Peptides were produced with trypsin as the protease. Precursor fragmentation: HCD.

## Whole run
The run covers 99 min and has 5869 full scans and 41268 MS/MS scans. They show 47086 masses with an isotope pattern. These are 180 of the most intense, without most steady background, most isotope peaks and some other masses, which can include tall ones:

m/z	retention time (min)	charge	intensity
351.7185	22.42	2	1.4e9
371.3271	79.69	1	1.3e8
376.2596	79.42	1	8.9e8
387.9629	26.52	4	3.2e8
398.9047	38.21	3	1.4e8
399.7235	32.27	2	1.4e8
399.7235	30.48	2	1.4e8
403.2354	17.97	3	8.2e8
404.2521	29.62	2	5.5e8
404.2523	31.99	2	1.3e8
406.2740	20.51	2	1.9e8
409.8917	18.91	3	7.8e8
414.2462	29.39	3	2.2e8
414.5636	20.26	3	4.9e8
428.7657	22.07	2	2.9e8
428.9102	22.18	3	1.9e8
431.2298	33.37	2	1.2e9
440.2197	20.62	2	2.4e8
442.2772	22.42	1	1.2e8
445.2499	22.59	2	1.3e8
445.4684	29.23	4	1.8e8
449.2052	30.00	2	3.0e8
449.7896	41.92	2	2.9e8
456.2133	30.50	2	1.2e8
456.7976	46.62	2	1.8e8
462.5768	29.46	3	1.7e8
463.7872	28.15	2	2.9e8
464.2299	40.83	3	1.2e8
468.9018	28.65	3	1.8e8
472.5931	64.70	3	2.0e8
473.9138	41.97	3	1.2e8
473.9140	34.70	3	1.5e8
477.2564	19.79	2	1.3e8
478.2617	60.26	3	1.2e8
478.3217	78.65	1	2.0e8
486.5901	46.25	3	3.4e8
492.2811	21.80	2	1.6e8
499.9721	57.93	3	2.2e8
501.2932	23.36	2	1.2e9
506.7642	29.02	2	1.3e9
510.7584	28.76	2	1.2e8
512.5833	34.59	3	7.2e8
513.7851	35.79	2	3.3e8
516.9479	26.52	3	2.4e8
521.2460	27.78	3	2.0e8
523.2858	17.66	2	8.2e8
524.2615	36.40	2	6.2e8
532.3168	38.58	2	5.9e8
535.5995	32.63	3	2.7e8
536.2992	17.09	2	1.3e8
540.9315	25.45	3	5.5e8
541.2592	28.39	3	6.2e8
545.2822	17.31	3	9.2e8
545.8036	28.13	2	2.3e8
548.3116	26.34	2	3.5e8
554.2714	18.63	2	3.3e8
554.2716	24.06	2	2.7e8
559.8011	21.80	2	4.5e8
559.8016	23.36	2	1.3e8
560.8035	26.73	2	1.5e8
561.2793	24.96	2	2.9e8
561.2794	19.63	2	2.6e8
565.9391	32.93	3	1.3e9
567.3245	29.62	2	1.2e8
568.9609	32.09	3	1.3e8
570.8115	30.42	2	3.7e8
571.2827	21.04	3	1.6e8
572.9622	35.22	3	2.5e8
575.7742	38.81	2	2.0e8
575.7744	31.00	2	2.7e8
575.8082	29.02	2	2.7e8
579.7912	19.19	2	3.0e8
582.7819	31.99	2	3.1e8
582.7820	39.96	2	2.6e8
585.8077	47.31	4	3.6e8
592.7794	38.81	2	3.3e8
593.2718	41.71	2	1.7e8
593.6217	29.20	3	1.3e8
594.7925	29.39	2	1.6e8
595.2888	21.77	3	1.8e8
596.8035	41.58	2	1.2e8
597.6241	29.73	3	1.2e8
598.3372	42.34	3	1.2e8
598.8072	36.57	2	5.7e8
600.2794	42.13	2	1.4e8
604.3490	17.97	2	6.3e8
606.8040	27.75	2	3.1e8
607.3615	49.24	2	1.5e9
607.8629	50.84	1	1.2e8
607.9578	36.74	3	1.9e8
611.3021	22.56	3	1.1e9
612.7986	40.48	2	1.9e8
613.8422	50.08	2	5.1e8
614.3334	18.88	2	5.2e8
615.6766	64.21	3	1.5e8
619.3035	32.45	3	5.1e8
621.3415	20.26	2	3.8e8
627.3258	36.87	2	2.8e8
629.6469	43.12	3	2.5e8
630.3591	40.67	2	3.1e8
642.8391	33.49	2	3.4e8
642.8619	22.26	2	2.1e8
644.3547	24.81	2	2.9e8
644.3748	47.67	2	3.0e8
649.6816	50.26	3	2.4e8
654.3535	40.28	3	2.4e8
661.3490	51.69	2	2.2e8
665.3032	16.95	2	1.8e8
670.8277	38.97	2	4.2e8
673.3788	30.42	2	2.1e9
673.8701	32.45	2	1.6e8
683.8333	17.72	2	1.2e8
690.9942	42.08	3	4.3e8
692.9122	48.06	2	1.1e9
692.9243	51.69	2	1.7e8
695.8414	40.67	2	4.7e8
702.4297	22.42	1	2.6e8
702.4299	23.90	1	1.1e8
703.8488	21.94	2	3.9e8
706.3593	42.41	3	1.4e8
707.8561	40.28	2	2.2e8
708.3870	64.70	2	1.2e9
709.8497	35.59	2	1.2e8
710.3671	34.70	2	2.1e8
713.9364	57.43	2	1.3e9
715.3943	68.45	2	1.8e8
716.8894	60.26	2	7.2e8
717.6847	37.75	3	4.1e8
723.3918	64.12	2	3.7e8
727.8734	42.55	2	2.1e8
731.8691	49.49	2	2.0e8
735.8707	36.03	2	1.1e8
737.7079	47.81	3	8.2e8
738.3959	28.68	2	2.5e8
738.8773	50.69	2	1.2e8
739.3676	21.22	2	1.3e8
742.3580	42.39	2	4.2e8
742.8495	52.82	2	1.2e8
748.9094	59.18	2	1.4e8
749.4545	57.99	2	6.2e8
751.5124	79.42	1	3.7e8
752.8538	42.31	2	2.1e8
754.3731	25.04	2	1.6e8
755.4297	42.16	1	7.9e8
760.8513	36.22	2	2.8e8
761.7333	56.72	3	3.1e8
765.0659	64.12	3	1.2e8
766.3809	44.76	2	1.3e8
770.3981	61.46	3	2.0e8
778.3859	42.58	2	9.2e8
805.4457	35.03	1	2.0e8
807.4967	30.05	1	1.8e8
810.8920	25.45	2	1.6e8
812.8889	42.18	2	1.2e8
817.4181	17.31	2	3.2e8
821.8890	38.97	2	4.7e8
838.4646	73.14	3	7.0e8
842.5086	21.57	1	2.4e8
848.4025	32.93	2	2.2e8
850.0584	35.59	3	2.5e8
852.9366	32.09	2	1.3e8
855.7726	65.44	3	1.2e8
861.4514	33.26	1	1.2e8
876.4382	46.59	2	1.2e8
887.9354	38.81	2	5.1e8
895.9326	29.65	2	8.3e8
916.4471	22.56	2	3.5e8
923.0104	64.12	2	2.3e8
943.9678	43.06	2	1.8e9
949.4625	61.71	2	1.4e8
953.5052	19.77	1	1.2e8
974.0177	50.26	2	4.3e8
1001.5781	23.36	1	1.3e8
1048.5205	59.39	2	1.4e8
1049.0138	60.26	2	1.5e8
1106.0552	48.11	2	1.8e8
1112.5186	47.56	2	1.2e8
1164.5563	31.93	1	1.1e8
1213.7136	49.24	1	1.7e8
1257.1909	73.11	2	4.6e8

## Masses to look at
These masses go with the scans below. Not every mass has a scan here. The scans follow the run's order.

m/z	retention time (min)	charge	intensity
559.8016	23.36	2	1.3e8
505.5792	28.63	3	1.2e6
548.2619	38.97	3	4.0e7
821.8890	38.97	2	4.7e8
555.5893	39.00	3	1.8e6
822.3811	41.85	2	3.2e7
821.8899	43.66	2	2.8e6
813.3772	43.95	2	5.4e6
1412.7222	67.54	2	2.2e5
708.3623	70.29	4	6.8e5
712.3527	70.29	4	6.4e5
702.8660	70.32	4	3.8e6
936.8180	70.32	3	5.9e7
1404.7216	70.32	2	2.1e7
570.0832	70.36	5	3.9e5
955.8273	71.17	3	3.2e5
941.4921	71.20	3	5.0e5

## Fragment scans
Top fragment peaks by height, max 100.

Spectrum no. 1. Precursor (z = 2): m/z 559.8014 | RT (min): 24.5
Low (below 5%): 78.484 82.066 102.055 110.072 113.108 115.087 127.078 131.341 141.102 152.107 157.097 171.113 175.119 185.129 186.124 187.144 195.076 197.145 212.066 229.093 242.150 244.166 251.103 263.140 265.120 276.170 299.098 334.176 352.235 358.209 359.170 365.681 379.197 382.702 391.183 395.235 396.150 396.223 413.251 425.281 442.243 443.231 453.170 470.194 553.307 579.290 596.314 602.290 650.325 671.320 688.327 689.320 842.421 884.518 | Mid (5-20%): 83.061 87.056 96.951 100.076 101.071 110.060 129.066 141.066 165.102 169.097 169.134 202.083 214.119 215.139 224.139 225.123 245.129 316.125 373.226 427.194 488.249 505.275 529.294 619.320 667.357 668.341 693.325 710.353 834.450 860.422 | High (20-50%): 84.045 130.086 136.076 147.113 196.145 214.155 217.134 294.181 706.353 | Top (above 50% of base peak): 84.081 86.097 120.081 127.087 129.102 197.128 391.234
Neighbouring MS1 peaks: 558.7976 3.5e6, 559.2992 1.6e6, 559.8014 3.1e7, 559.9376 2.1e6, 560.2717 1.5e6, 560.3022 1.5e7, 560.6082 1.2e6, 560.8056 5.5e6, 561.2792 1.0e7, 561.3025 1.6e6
Sequence: KGINSNFNPK (confidence 0.60); alternatively KGISNNFNPK (confidence 0.10)
Annotation, taking the likeliest candidate:
y1	147.113
y2	244.166
y3	358.209
y4	505.275
y5	619.320
y6	706.353
b2	186.124
b4	413.251
y1-H2O	129.102
y1-NH3	130.086
y4-NH3	488.249
y5-NH3	602.290
y6-NH3	689.320
b2-NH3	169.097
b4-NH3	396.223
b6-H2O	596.314
internal NSN	316.125
internal FNP	359.170
immonium K-NH3	84.081
immonium L/I	86.097
immonium N	87.056
immonium F	120.081

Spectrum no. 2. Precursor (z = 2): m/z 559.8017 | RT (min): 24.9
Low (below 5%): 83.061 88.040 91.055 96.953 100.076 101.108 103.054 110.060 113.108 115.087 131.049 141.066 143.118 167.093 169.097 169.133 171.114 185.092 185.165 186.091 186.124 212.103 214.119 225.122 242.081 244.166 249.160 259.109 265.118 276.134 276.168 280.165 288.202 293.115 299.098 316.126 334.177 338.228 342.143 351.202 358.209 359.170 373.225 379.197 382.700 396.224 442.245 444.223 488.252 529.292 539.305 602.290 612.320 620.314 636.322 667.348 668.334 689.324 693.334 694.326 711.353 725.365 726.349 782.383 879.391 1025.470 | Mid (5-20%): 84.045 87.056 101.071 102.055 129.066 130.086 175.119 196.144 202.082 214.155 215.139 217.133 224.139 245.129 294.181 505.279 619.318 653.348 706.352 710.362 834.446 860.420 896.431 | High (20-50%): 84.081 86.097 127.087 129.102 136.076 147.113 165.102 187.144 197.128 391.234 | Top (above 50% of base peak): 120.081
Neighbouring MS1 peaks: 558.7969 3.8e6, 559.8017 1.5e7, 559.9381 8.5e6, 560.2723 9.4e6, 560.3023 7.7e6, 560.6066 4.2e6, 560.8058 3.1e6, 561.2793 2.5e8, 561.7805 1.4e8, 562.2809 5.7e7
Sequence: KGINSNFNPK (confidence 0.35); alternatively KGISNNFNPK (confidence 0.35)
Annotation, taking the likeliest candidate:
y1	147.113
y2	244.166
y3	358.209
y4	505.279
y5	619.318
y6	706.352
b2	186.124
y1-H2O	129.102
y1-NH3	130.086
y4-NH3	488.252
y5-NH3	602.290
y6-NH3	689.324
b2-NH3	169.097
b4-NH3	396.224
a1	101.108
internal NSN	316.126
internal FNP	359.170
immonium K-NH3	84.081
immonium L/I	86.097
immonium N	87.056
immonium F	120.081

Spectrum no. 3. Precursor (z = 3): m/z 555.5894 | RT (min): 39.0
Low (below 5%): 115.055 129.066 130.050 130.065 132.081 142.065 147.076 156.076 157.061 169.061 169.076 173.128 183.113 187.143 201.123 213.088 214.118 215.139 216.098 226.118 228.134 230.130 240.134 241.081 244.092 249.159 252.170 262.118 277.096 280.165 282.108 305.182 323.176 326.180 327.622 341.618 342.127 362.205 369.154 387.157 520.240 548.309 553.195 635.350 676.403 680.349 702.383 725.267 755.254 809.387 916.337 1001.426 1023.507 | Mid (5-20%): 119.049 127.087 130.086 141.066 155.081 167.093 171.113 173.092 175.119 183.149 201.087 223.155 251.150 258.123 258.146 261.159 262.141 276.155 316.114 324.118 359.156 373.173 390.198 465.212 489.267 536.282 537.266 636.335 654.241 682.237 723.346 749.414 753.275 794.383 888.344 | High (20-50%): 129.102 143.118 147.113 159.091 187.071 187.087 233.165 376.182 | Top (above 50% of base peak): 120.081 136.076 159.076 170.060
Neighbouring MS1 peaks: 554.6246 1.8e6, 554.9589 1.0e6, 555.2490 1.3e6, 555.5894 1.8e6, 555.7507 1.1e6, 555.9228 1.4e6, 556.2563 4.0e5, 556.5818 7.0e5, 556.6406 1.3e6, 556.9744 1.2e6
Sequence: SSQNNEAYLFINDK and a sodium ion in place of a proton (+21.982 Da), position not fixed by the fragments (confidence 0.90)
Annotation:
y1	147.113
y2	262.141
y3	376.182
y4	489.267
y5	636.335
y6	749.414
b6	682.237
b7	753.275
b8	916.337
y1-H2O	129.102
y1-NH3	130.086
y3-NH3	359.156
b2-H2O	157.061
a2	147.076
a6	654.241
a8	888.344
immonium F	120.081
immonium Y	136.076

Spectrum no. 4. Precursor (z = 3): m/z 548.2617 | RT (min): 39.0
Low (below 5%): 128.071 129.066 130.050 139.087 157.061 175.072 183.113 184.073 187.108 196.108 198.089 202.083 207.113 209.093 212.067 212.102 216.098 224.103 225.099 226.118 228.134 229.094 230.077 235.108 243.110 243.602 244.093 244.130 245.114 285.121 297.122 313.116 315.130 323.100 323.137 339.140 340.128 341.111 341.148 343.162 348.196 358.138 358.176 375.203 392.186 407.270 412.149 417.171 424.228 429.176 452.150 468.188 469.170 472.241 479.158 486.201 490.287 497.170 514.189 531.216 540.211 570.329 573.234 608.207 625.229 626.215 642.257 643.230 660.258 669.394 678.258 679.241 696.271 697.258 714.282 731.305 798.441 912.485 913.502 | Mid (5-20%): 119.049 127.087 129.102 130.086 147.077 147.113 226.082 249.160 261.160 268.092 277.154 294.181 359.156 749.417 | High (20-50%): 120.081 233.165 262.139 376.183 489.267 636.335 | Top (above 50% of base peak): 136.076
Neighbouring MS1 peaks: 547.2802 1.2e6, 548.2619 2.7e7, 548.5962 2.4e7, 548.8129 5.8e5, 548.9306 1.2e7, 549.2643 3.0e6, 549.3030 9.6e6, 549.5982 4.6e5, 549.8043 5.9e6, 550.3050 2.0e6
Against scan 3, this peptide measures about 21.98 Da lighter. Shared peaks include that scan's y1, y2, y3, y4, y5 and y6. Moved by the same mass: that scan's b6 to 660.258.
Sequence: SSQNNEAYLFINDK (confidence 0.99)
Annotation:
y1	147.113
y2	262.139
y3	376.183
y4	489.267
y5	636.335
y6	749.417
y7	912.485
b2	175.072
b4	417.171
b5	531.216
b6	660.258
y1-H2O	129.102
y1-NH3	130.086
y2-H2O	244.130
y2-NH3	245.114
y3-NH3	359.156
y4-NH3	472.241
b2-H2O	157.061
b3-H2O	285.121
b5-NH3	514.189
b6-NH3	643.230
a2	147.077
internal SQ-H2O	198.089
internal ND-CO	202.083
internal AY-CO	207.113
internal SQ	216.098
internal NE-H2O	226.082
internal IN	228.134
internal NN	229.094
internal ND	230.077
internal LF-CO	233.165
internal AY	235.108
internal QN	243.110
internal NE	244.093
internal YL-CO	249.160
internal LF	261.160
internal YL	277.154
internal NEA	315.130
internal IND	343.162
internal NNE	358.138
internal FIN	375.203
internal NNEA	429.176
immonium F	120.081
immonium Y	136.076

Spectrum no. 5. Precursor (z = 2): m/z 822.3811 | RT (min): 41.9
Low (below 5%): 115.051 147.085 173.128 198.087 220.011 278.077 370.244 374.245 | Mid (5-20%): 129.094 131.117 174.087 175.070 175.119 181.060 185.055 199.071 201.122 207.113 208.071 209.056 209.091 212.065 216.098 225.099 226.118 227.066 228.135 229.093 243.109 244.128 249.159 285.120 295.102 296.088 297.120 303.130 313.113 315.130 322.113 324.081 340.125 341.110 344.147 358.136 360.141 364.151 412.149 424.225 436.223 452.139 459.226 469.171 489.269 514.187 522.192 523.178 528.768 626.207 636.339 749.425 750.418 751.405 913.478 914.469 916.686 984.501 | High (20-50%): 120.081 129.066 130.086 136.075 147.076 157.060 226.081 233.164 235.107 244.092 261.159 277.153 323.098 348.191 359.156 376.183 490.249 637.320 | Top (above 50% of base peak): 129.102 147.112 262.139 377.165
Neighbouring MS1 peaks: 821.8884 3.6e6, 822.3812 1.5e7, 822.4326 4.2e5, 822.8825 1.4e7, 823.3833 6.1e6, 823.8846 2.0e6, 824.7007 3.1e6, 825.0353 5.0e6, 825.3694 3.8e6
Relative to scan 4, this peptide measures about 0.98 Da heavier. Shared peaks include that scan's b2, y1 and y2. Shifted by that mass: scan 4's y3 to 377.165, y4 to 490.249, y5 to 637.320, y7 to 913.478.
Sequence: SSQNNEAYLFIN(deam)DK (confidence 0.98)
Annotation:
y1	147.112
y2	262.139
y3	377.165
y4	490.249
y5	637.320
y7	913.478
y8	984.501
b2	175.070
b3	303.130
y1-H2O	129.102
y1-NH3	130.086
y2-H2O	244.128
y3-H2O	359.156
y3-NH3	360.141
b2-H2O	157.060
b3-H2O	285.120
b5-NH3	514.187
a2	147.076
internal SQ-H2O	198.087
internal AY-CO	207.113
internal SQ	216.098
internal NE-H2O	226.081
internal NN	229.093
internal LF-CO	233.164
internal AY	235.107
internal QN	243.109
internal NE	244.092
internal YL-CO	249.159
internal LF	261.159
internal YL	277.153
internal NEA-H2O	297.120
internal NEA	315.130
internal NNE-H2O	340.125
internal IN(deam)D	344.147
internal AYL	348.191
internal NNE	358.136
internal EAY	364.151
internal LFI	374.245
internal FIN(deam)	376.183
internal YLF	424.225
internal LFIN(deam)	489.269
immonium F	120.081
immonium Y	136.075

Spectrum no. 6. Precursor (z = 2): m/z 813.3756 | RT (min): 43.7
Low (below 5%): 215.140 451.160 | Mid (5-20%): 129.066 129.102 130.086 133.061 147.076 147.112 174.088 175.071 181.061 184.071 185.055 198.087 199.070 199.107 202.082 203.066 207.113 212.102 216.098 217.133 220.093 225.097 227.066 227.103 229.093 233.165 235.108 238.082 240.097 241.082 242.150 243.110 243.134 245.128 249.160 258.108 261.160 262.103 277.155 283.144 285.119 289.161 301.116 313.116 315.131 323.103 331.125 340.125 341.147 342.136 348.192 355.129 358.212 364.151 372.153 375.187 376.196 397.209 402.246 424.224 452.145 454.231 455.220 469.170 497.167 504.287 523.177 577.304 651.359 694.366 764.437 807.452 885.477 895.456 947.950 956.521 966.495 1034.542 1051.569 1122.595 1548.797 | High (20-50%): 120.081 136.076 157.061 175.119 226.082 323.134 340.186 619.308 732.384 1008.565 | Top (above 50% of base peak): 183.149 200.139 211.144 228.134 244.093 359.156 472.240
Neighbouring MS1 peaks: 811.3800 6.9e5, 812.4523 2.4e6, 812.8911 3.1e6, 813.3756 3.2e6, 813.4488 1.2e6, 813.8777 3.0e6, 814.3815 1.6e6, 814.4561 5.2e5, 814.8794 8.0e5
Compared with scan 4, this peptide measures about 17.03 Da lighter. Recurring here: scan 4's b2 and y1. Shifted by that mass: scan 4's y3 to 359.156, y4 to 472.240, y5 to 619.308, y7 to 895.456.
Sequence: SSQNNEAYLFIN(-nh3)DK (confidence 0.65)
Annotation:
y1	147.112
y3	359.156
y4	472.240
y5	619.308
y7	895.456
y8	966.495
b2	175.071
y1-H2O	129.102
y1-NH3	130.086
y3-H2O	341.147
y4-H2O	454.231
b2-H2O	157.061
b3-H2O	285.119
a2	147.076
internal NEA	315.131
internal AYL	348.192
internal EAY	364.151
internal YLF	424.224
immonium F	120.081
immonium Y	136.076

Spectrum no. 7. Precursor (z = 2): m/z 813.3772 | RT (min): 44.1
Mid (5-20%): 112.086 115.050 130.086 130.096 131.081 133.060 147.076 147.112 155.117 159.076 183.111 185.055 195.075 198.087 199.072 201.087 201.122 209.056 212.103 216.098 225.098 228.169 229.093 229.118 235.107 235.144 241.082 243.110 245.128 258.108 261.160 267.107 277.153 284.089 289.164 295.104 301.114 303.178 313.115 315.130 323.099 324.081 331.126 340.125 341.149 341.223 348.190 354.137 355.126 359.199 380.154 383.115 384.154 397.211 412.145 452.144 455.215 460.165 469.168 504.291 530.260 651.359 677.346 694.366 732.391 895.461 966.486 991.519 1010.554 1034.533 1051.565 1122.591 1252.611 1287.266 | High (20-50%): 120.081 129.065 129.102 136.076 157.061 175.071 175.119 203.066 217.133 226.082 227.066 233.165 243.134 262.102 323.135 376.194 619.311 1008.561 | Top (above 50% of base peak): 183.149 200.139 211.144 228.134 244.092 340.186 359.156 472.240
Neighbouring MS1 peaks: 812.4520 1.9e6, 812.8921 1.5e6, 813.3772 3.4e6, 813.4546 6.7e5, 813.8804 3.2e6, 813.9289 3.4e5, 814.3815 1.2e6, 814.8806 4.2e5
Compared with scan 4, the neutral mass is about 17.02 Da lighter. The peaks in common include scan 4's b2 and y1. Moved by the same mass: scan 4's y3 to 359.156, y4 to 472.240, y5 to 619.311, y6 to 732.391, y7 to 895.461.
Sequence: SSQNNEAYLFIN(-nh3)DK (confidence 0.70)
Annotation:
y1	147.112
y3	359.156
y4	472.240
y5	619.311
y6	732.391
y7	895.461
y8	966.486
b2	175.071
y1-H2O	129.102
y1-NH3	130.086
y3-H2O	341.149
y4-NH3	455.215
b2-H2O	157.061
a2	147.076
internal NEA	315.130
internal AYL	348.190
immonium F	120.081
immonium Y	136.076

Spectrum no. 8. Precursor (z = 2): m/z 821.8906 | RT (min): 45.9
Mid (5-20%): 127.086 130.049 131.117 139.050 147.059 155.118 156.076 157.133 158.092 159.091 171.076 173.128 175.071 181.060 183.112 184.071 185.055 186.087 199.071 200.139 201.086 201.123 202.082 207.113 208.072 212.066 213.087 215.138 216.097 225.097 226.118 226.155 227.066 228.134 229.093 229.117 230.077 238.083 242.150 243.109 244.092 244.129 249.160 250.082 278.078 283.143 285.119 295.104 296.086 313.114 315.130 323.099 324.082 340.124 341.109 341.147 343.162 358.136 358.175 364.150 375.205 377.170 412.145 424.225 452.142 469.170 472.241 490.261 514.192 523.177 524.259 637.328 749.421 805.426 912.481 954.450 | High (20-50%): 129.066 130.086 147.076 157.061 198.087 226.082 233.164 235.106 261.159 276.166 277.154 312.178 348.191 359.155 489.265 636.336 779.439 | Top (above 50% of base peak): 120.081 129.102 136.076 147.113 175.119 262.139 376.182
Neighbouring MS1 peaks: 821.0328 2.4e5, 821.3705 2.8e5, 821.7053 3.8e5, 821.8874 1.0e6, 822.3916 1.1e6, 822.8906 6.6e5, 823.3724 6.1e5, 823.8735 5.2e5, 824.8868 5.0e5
The same neutral mass as scan 4, in a different charge state, but 7 min later. Recurring here: scan 4's b2, y1, y2, y3, y4, y5, y6 and y7.
Sequence: SSQNNEAYLFINDK (confidence 0.99)
Annotation:
y1	147.113
y2	262.139
y3	376.182
y4	489.265
y5	636.336
y6	749.421
y7	912.481
b2	175.071
y1-H2O	129.102
y1-NH3	130.086
y2-H2O	244.129
y3-H2O	358.175
y3-NH3	359.155
y4-NH3	472.241
b2-H2O	157.061
b3-H2O	285.119
b5-NH3	514.192
a2	147.076
internal NEA	315.130
internal NNE-H2O	340.124
internal IND	343.162
internal AYL	348.191
internal NNE	358.136
internal EAY	364.150
internal FIN	375.205
internal YLF	424.225
immonium F	120.081
immonium Y	136.076

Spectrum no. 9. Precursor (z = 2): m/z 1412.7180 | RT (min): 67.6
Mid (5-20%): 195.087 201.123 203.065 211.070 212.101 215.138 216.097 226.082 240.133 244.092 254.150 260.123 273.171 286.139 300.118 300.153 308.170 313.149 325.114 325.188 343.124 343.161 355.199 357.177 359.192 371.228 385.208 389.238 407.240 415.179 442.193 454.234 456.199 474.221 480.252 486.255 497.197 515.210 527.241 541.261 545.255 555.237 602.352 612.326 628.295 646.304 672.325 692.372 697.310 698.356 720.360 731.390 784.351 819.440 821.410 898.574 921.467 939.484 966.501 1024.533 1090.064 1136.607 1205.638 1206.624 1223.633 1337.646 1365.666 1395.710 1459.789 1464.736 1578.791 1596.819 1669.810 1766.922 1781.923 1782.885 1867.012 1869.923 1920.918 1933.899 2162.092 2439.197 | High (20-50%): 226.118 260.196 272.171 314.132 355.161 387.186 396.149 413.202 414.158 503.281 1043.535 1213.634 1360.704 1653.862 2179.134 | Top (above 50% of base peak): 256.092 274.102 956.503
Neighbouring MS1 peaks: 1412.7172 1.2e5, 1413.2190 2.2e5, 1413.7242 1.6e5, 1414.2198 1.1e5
Sequence: DSAISATP(ox)AEVLGHVFGLSPQEVNELK (confidence 0.70)
Annotation:
y2	260.196
y3	389.238
y4	503.281
y5	602.352
y6	731.390
y8	956.503
y9	1043.535
y11	1213.634
y12	1360.704
y13	1459.789
y14	1596.819
y15	1653.862
y16	1766.922
y20	2179.134
y20 2+	1090.064
b2	203.065
b3	274.102
b4	387.186
b5	474.221
b6	545.255
b7	646.304
b14	1365.666
b15	1464.736
b18	1781.923
y3-H2O	371.228
y4-NH3	486.255
y8-NH3	939.484
y19-H2O 2+	1024.533
y20-NH3	2162.092
b3-H2O	256.092
b6-H2O	527.241
b7-H2O	628.295
a4	359.192
internal GH	195.087
internal IS	201.123
internal NE-CO	216.097
internal NE-H2O	226.082
internal PQ	226.118
internal NE	244.092
internal SAT	260.123
internal ATP(ox)	286.139
internal AEV	300.153
internal LGH	308.170
internal SPQ	313.149
internal P(ox)AE	314.132
internal EVN	343.161
internal PQE	355.161
internal GLSP	355.199
internal QEV	357.177
internal VLGH	407.240
internal P(ox)AEV	413.202
internal TP(ox)AE	415.179
internal SPQE	442.193
internal PQEVNE	697.310

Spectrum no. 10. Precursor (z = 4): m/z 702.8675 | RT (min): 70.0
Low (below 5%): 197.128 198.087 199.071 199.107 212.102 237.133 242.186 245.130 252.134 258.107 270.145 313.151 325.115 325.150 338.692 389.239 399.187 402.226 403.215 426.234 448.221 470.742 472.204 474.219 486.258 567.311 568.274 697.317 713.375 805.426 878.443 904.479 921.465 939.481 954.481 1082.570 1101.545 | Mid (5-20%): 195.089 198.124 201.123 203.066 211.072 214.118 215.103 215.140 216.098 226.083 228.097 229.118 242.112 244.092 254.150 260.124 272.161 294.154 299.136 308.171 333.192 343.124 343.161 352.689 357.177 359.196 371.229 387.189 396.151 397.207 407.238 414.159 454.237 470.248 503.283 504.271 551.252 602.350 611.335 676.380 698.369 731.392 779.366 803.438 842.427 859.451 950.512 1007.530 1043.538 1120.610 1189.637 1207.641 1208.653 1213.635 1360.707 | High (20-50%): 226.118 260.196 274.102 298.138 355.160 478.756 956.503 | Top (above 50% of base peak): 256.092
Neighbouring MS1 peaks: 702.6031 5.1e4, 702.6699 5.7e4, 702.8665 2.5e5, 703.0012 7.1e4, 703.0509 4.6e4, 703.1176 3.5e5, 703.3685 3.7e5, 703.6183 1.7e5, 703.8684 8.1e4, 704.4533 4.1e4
Sequence: DSAISATPAEVLGHVFGLSPQEVNELK (confidence 0.99)
Annotation:
y2	260.196
y3	389.239
y4	503.283
y5	602.350
y6	731.392
y7	859.451
y8	956.503
y8 2+	478.756
y9	1043.538
y11	1213.635
y12	1360.707
b2	203.066
b3	274.102
b4	387.189
b5	474.219
y2-H2O	242.186
y3-H2O	371.229
y4-NH3	486.258
y6-H2O	713.375
y7-NH3	842.427
y8-NH3	939.481
b3-H2O	256.092
internal GH	195.089
internal PQ-CO	198.124
internal TP	199.107
internal IS	201.123
internal VN	214.118
internal NE-CO	216.098
internal NE-H2O	226.083
internal PQ	226.118
internal EV	229.118
internal HV	237.133
internal SAT-H2O	242.112
internal NE	244.092
internal ATP-H2O	252.134
internal SAI-H2O	254.150
internal QE	258.107
internal SAT	260.124
internal ATP	270.145
internal SAI	272.161
internal GHV	294.154
internal PAE	298.138
internal LGH	308.171
internal SPQ	313.151
internal EVN-H2O	325.150
internal EVN	343.161
internal PQE	355.160
internal QEV	357.177
internal PAEV	397.207
internal TPAE	399.187
internal VLGH	407.238
internal LSPQ	426.234
internal EVNE	472.204
internal PAEVLG	567.311
internal PQEVN	568.274
internal PQEVNE	697.317

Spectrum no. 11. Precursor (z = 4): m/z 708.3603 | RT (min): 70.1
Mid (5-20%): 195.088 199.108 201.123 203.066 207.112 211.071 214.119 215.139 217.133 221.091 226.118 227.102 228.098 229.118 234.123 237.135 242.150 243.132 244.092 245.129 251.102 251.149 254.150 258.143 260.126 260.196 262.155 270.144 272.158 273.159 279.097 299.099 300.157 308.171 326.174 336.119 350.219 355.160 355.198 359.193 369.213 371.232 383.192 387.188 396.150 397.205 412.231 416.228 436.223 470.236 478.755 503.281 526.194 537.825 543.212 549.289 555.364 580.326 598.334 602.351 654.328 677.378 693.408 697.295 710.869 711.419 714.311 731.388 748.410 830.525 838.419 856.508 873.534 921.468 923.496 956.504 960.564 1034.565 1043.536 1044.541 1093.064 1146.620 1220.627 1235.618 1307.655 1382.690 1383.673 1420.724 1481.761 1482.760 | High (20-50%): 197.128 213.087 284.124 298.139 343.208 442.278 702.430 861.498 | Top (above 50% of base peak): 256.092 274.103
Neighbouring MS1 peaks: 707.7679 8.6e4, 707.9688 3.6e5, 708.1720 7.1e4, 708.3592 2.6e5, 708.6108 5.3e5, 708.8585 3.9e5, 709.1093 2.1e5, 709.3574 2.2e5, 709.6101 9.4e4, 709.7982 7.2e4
Sequence: not identified

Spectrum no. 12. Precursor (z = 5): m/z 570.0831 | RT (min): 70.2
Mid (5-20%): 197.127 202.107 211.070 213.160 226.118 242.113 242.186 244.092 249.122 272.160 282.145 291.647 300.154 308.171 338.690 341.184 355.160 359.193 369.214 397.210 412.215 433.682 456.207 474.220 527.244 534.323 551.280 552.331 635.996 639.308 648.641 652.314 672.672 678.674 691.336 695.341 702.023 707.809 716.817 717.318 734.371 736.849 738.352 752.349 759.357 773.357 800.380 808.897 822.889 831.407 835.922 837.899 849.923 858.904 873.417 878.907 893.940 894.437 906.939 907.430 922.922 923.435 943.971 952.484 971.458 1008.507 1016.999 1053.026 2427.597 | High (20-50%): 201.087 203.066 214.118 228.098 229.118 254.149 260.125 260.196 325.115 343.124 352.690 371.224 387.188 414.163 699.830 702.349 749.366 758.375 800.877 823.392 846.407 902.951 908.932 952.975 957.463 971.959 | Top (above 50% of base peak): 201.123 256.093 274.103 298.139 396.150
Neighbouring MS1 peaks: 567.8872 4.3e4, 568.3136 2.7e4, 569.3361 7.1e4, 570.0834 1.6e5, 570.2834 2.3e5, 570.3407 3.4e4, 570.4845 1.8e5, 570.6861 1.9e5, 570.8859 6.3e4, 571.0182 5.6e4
Against scan 10, this peptide measures about 37.94 Da heavier. The peaks in common include that scan's b2, b3, b4, b5 and y2.
Sequence: DSAISATPAEVLGHVFGLSPQEVNELK plus a calcium ion in place of two protons (+37.947 Da), site not determined (confidence 0.90)
Annotation:
y2	260.196
y12 2+	699.830
y13 2+	749.366
y15 2+	846.407
y16 2+	902.951
y17 2+	952.484
y18 2+	1016.999
y19 3+	702.023
y20 3+	734.371
b2	203.066
b3	274.103
b4	387.188
b5	474.220
y2-H2O	242.186
y14-H2O 2+	808.897
y15-NH3 2+	837.899
y16-H2O 2+	893.940
y16-NH3 2+	894.437
y17-NH3 2+	943.971
b3-H2O	256.093
b5-H2O	456.207
b6-H2O	527.244
a4	359.193
internal SAT-H2O	242.113
internal SAI-H2O	254.149
internal SAT	260.125
internal SAI	272.160
internal AEV-H2O	282.145
internal PAE	298.139
internal AEV	300.154
internal LGH	308.171
internal ATPA	341.184
internal PAEV	397.210

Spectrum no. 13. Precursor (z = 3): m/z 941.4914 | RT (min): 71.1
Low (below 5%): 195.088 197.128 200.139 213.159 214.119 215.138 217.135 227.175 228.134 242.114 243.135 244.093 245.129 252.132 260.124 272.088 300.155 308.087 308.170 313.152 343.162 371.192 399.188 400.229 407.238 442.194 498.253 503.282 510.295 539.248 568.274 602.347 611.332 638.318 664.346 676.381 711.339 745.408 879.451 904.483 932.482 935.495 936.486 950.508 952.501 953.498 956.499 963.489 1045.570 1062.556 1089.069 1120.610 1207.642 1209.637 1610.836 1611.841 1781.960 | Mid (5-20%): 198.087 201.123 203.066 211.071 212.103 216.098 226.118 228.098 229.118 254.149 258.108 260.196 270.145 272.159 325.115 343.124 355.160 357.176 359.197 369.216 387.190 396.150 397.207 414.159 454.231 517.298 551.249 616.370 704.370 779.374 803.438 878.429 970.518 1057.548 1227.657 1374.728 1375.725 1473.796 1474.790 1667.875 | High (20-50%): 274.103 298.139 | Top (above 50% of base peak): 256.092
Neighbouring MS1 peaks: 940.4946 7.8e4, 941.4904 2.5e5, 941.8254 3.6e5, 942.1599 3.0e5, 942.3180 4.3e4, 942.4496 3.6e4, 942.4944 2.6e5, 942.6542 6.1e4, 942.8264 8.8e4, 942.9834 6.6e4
Compared with scan 10, this peptide measures about 14.01 Da heavier. Shared peaks include that scan's b2, b3, b4 and y2. Shifted by that mass: that scan's y4 to 517.298, y5 to 616.370, y6 to 745.408, y8 to 970.518, y9 to 1057.548.
Sequence: DSAISATPAEVLGHVFGLSPQEVNE(me)LK (confidence 0.65); alternatively DSAISATPAEVLGHVFGLSPQE(me)VNELK (confidence 0.25)
Annotation, taking the likeliest candidate:
y2	260.196
y4	517.298
y5	616.370
y6	745.408
y8	970.518
y9	1057.548
y11	1227.657
y12	1374.728
y13	1473.796
y14	1610.836
y15	1667.875
y20 2+	1089.069
b2	203.066
b3	274.103
b4	387.190
y8-H2O	952.501
y8-NH3	953.498
y11-H2O	1209.637
b3-H2O	256.092
precursor-H2O 3+	935.495
internal SAT-H2O	242.114
internal ATP-H2O	252.132
internal SAI-H2O	254.149
internal SAT	260.124
internal ATP	270.145
internal SAI	272.159
internal PAE	298.139
internal AEV	300.155
internal LGH	308.170
internal SPQ	313.152
internal EVN	343.162
internal PQE	355.160
internal QEV	357.176
internal NE(me)L	371.192
internal PAEV	397.207
internal TPAE	399.188
internal VLGH	407.238
internal SPQE	442.194
internal PQEV	454.231
internal PAEVL	510.295
internal PQEVN	568.274
y12 isotope	1375.725
y13 isotope	1474.790
y14 isotope	1611.841

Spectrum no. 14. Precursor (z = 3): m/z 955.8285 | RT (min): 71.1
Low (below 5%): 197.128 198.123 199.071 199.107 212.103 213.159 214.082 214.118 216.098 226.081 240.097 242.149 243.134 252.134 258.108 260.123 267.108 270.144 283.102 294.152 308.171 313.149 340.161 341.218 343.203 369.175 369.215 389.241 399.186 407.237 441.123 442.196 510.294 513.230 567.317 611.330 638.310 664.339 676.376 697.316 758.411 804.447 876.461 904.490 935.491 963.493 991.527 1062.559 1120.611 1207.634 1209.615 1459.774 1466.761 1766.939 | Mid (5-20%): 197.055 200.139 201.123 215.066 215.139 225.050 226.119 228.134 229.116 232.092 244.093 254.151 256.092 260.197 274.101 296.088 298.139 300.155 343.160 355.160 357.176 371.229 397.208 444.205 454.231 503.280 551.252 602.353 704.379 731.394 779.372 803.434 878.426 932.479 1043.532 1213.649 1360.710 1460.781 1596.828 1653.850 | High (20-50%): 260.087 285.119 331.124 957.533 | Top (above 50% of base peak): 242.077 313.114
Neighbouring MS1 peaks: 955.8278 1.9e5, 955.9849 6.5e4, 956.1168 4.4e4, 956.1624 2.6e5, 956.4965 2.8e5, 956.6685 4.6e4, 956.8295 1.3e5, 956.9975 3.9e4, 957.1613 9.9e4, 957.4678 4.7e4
Compared with scan 10, this peptide measures about 57.02 Da heavier. Recurring here: scan 10's y2, y3, y4, y5, y6, y9, y11 and y12. Moved by the same mass: scan 10's b2 to 260.087, b3 to 331.124, b4 to 444.205.
Sequence: (cam)-DSAISATPAEVLGHVFGLSPQEVNELK (confidence 0.70)
Annotation:
y2	260.197
y3	389.241
y4	503.280
y5	602.353
y6	731.394
y9	1043.532
y11	1213.649
y12	1360.710
y13	1459.774
y14	1596.828
y15	1653.850
y16	1766.939
b2	260.087
b3	331.124
b4	444.205
y3-H2O	371.229
b2-H2O	242.077
b3-H2O	313.114
b5-H2O	513.230
a2	232.092
internal ATP-H2O	252.134
internal SAT	260.123
internal ATP	270.144
internal PAE	298.139
internal AEV	300.155
internal LGH	308.171
internal SPQ	313.149
internal EVN	343.160
internal PQE	355.160
internal QEV	357.176
internal PAEV	397.208
internal TPAE	399.186
internal VLGH	407.237
internal PQEV	454.231
internal PAEVL	510.294
internal PQEVNE	697.316
y13 isotope	1460.781

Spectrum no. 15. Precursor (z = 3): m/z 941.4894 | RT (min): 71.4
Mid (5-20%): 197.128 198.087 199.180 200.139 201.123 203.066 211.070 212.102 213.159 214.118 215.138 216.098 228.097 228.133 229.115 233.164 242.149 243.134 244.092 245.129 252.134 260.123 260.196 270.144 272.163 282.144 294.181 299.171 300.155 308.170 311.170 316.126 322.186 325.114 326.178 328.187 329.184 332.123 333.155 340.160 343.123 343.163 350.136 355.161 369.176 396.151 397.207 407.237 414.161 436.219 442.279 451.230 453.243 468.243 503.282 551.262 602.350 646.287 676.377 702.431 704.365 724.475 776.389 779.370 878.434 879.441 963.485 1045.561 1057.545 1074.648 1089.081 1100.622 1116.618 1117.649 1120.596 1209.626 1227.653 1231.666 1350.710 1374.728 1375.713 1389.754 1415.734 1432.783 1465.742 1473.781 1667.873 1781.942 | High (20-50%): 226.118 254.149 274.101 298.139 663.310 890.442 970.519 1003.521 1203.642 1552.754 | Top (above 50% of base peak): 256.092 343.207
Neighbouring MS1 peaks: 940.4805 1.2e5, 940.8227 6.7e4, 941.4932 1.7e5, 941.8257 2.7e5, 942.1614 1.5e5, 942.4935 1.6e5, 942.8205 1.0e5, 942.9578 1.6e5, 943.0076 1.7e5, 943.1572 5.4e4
Sequence: DSAISATPAEVLGHVFGLSPQE(me)VNELK (confidence 0.40)
Annotation:
y2	260.196
y4	503.282
y5	602.350
y8	970.519
y9	1057.545
y11	1227.653
y12	1374.728
y13	1473.781
y15	1667.873
y20 2+	1089.081
b2	203.066
b3	274.101
b3-H2O	256.092
b4-H2O	369.176
internal ATP-H2O	252.134
internal SAT	260.123
internal ATP	270.144
internal AEV-H2O	282.144
internal PAE	298.139
internal AEV	300.155
internal LGH	308.170
internal VNE	343.163
internal PAEV	397.207
internal VLGH	407.237
internal PQE(me)V	468.243

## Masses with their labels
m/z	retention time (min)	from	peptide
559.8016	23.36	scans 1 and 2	KGINSNFNPK (uncertain)
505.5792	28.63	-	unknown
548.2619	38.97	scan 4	SSQNNEAYLFINDK
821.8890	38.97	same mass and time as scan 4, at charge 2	SSQNNEAYLFINDK
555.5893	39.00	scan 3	SSQNNEAYLFINDK + a sodium ion in place of a proton (+21.982 Da) (site open)
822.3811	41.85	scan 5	SSQNNEAYLFIN(deam)DK
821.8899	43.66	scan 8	SSQNNEAYLFINDK
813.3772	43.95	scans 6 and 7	SSQNNEAYLFIN(-nh3)DK (uncertain)
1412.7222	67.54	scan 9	DSAISATP(ox)AEVLGHVFGLSPQEVNELK (uncertain)
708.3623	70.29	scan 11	unknown
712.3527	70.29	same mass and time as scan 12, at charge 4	DSAISATPAEVLGHVFGLSPQEVNELK with a calcium ion in place of two protons (+37.947 Da); the site is not settled
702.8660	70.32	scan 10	DSAISATPAEVLGHVFGLSPQEVNELK
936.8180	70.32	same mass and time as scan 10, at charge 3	DSAISATPAEVLGHVFGLSPQEVNELK
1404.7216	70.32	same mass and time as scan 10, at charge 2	DSAISATPAEVLGHVFGLSPQEVNELK
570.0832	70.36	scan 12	DSAISATPAEVLGHVFGLSPQEVNELK with a calcium ion in place of two protons (+37.947 Da) (unlocalised)
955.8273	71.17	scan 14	(cam)-DSAISATPAEVLGHVFGLSPQEVNELK (uncertain)
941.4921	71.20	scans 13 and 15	DSAISATPAEVLGHVFGLSPQEVNE(me)LK (site uncertain)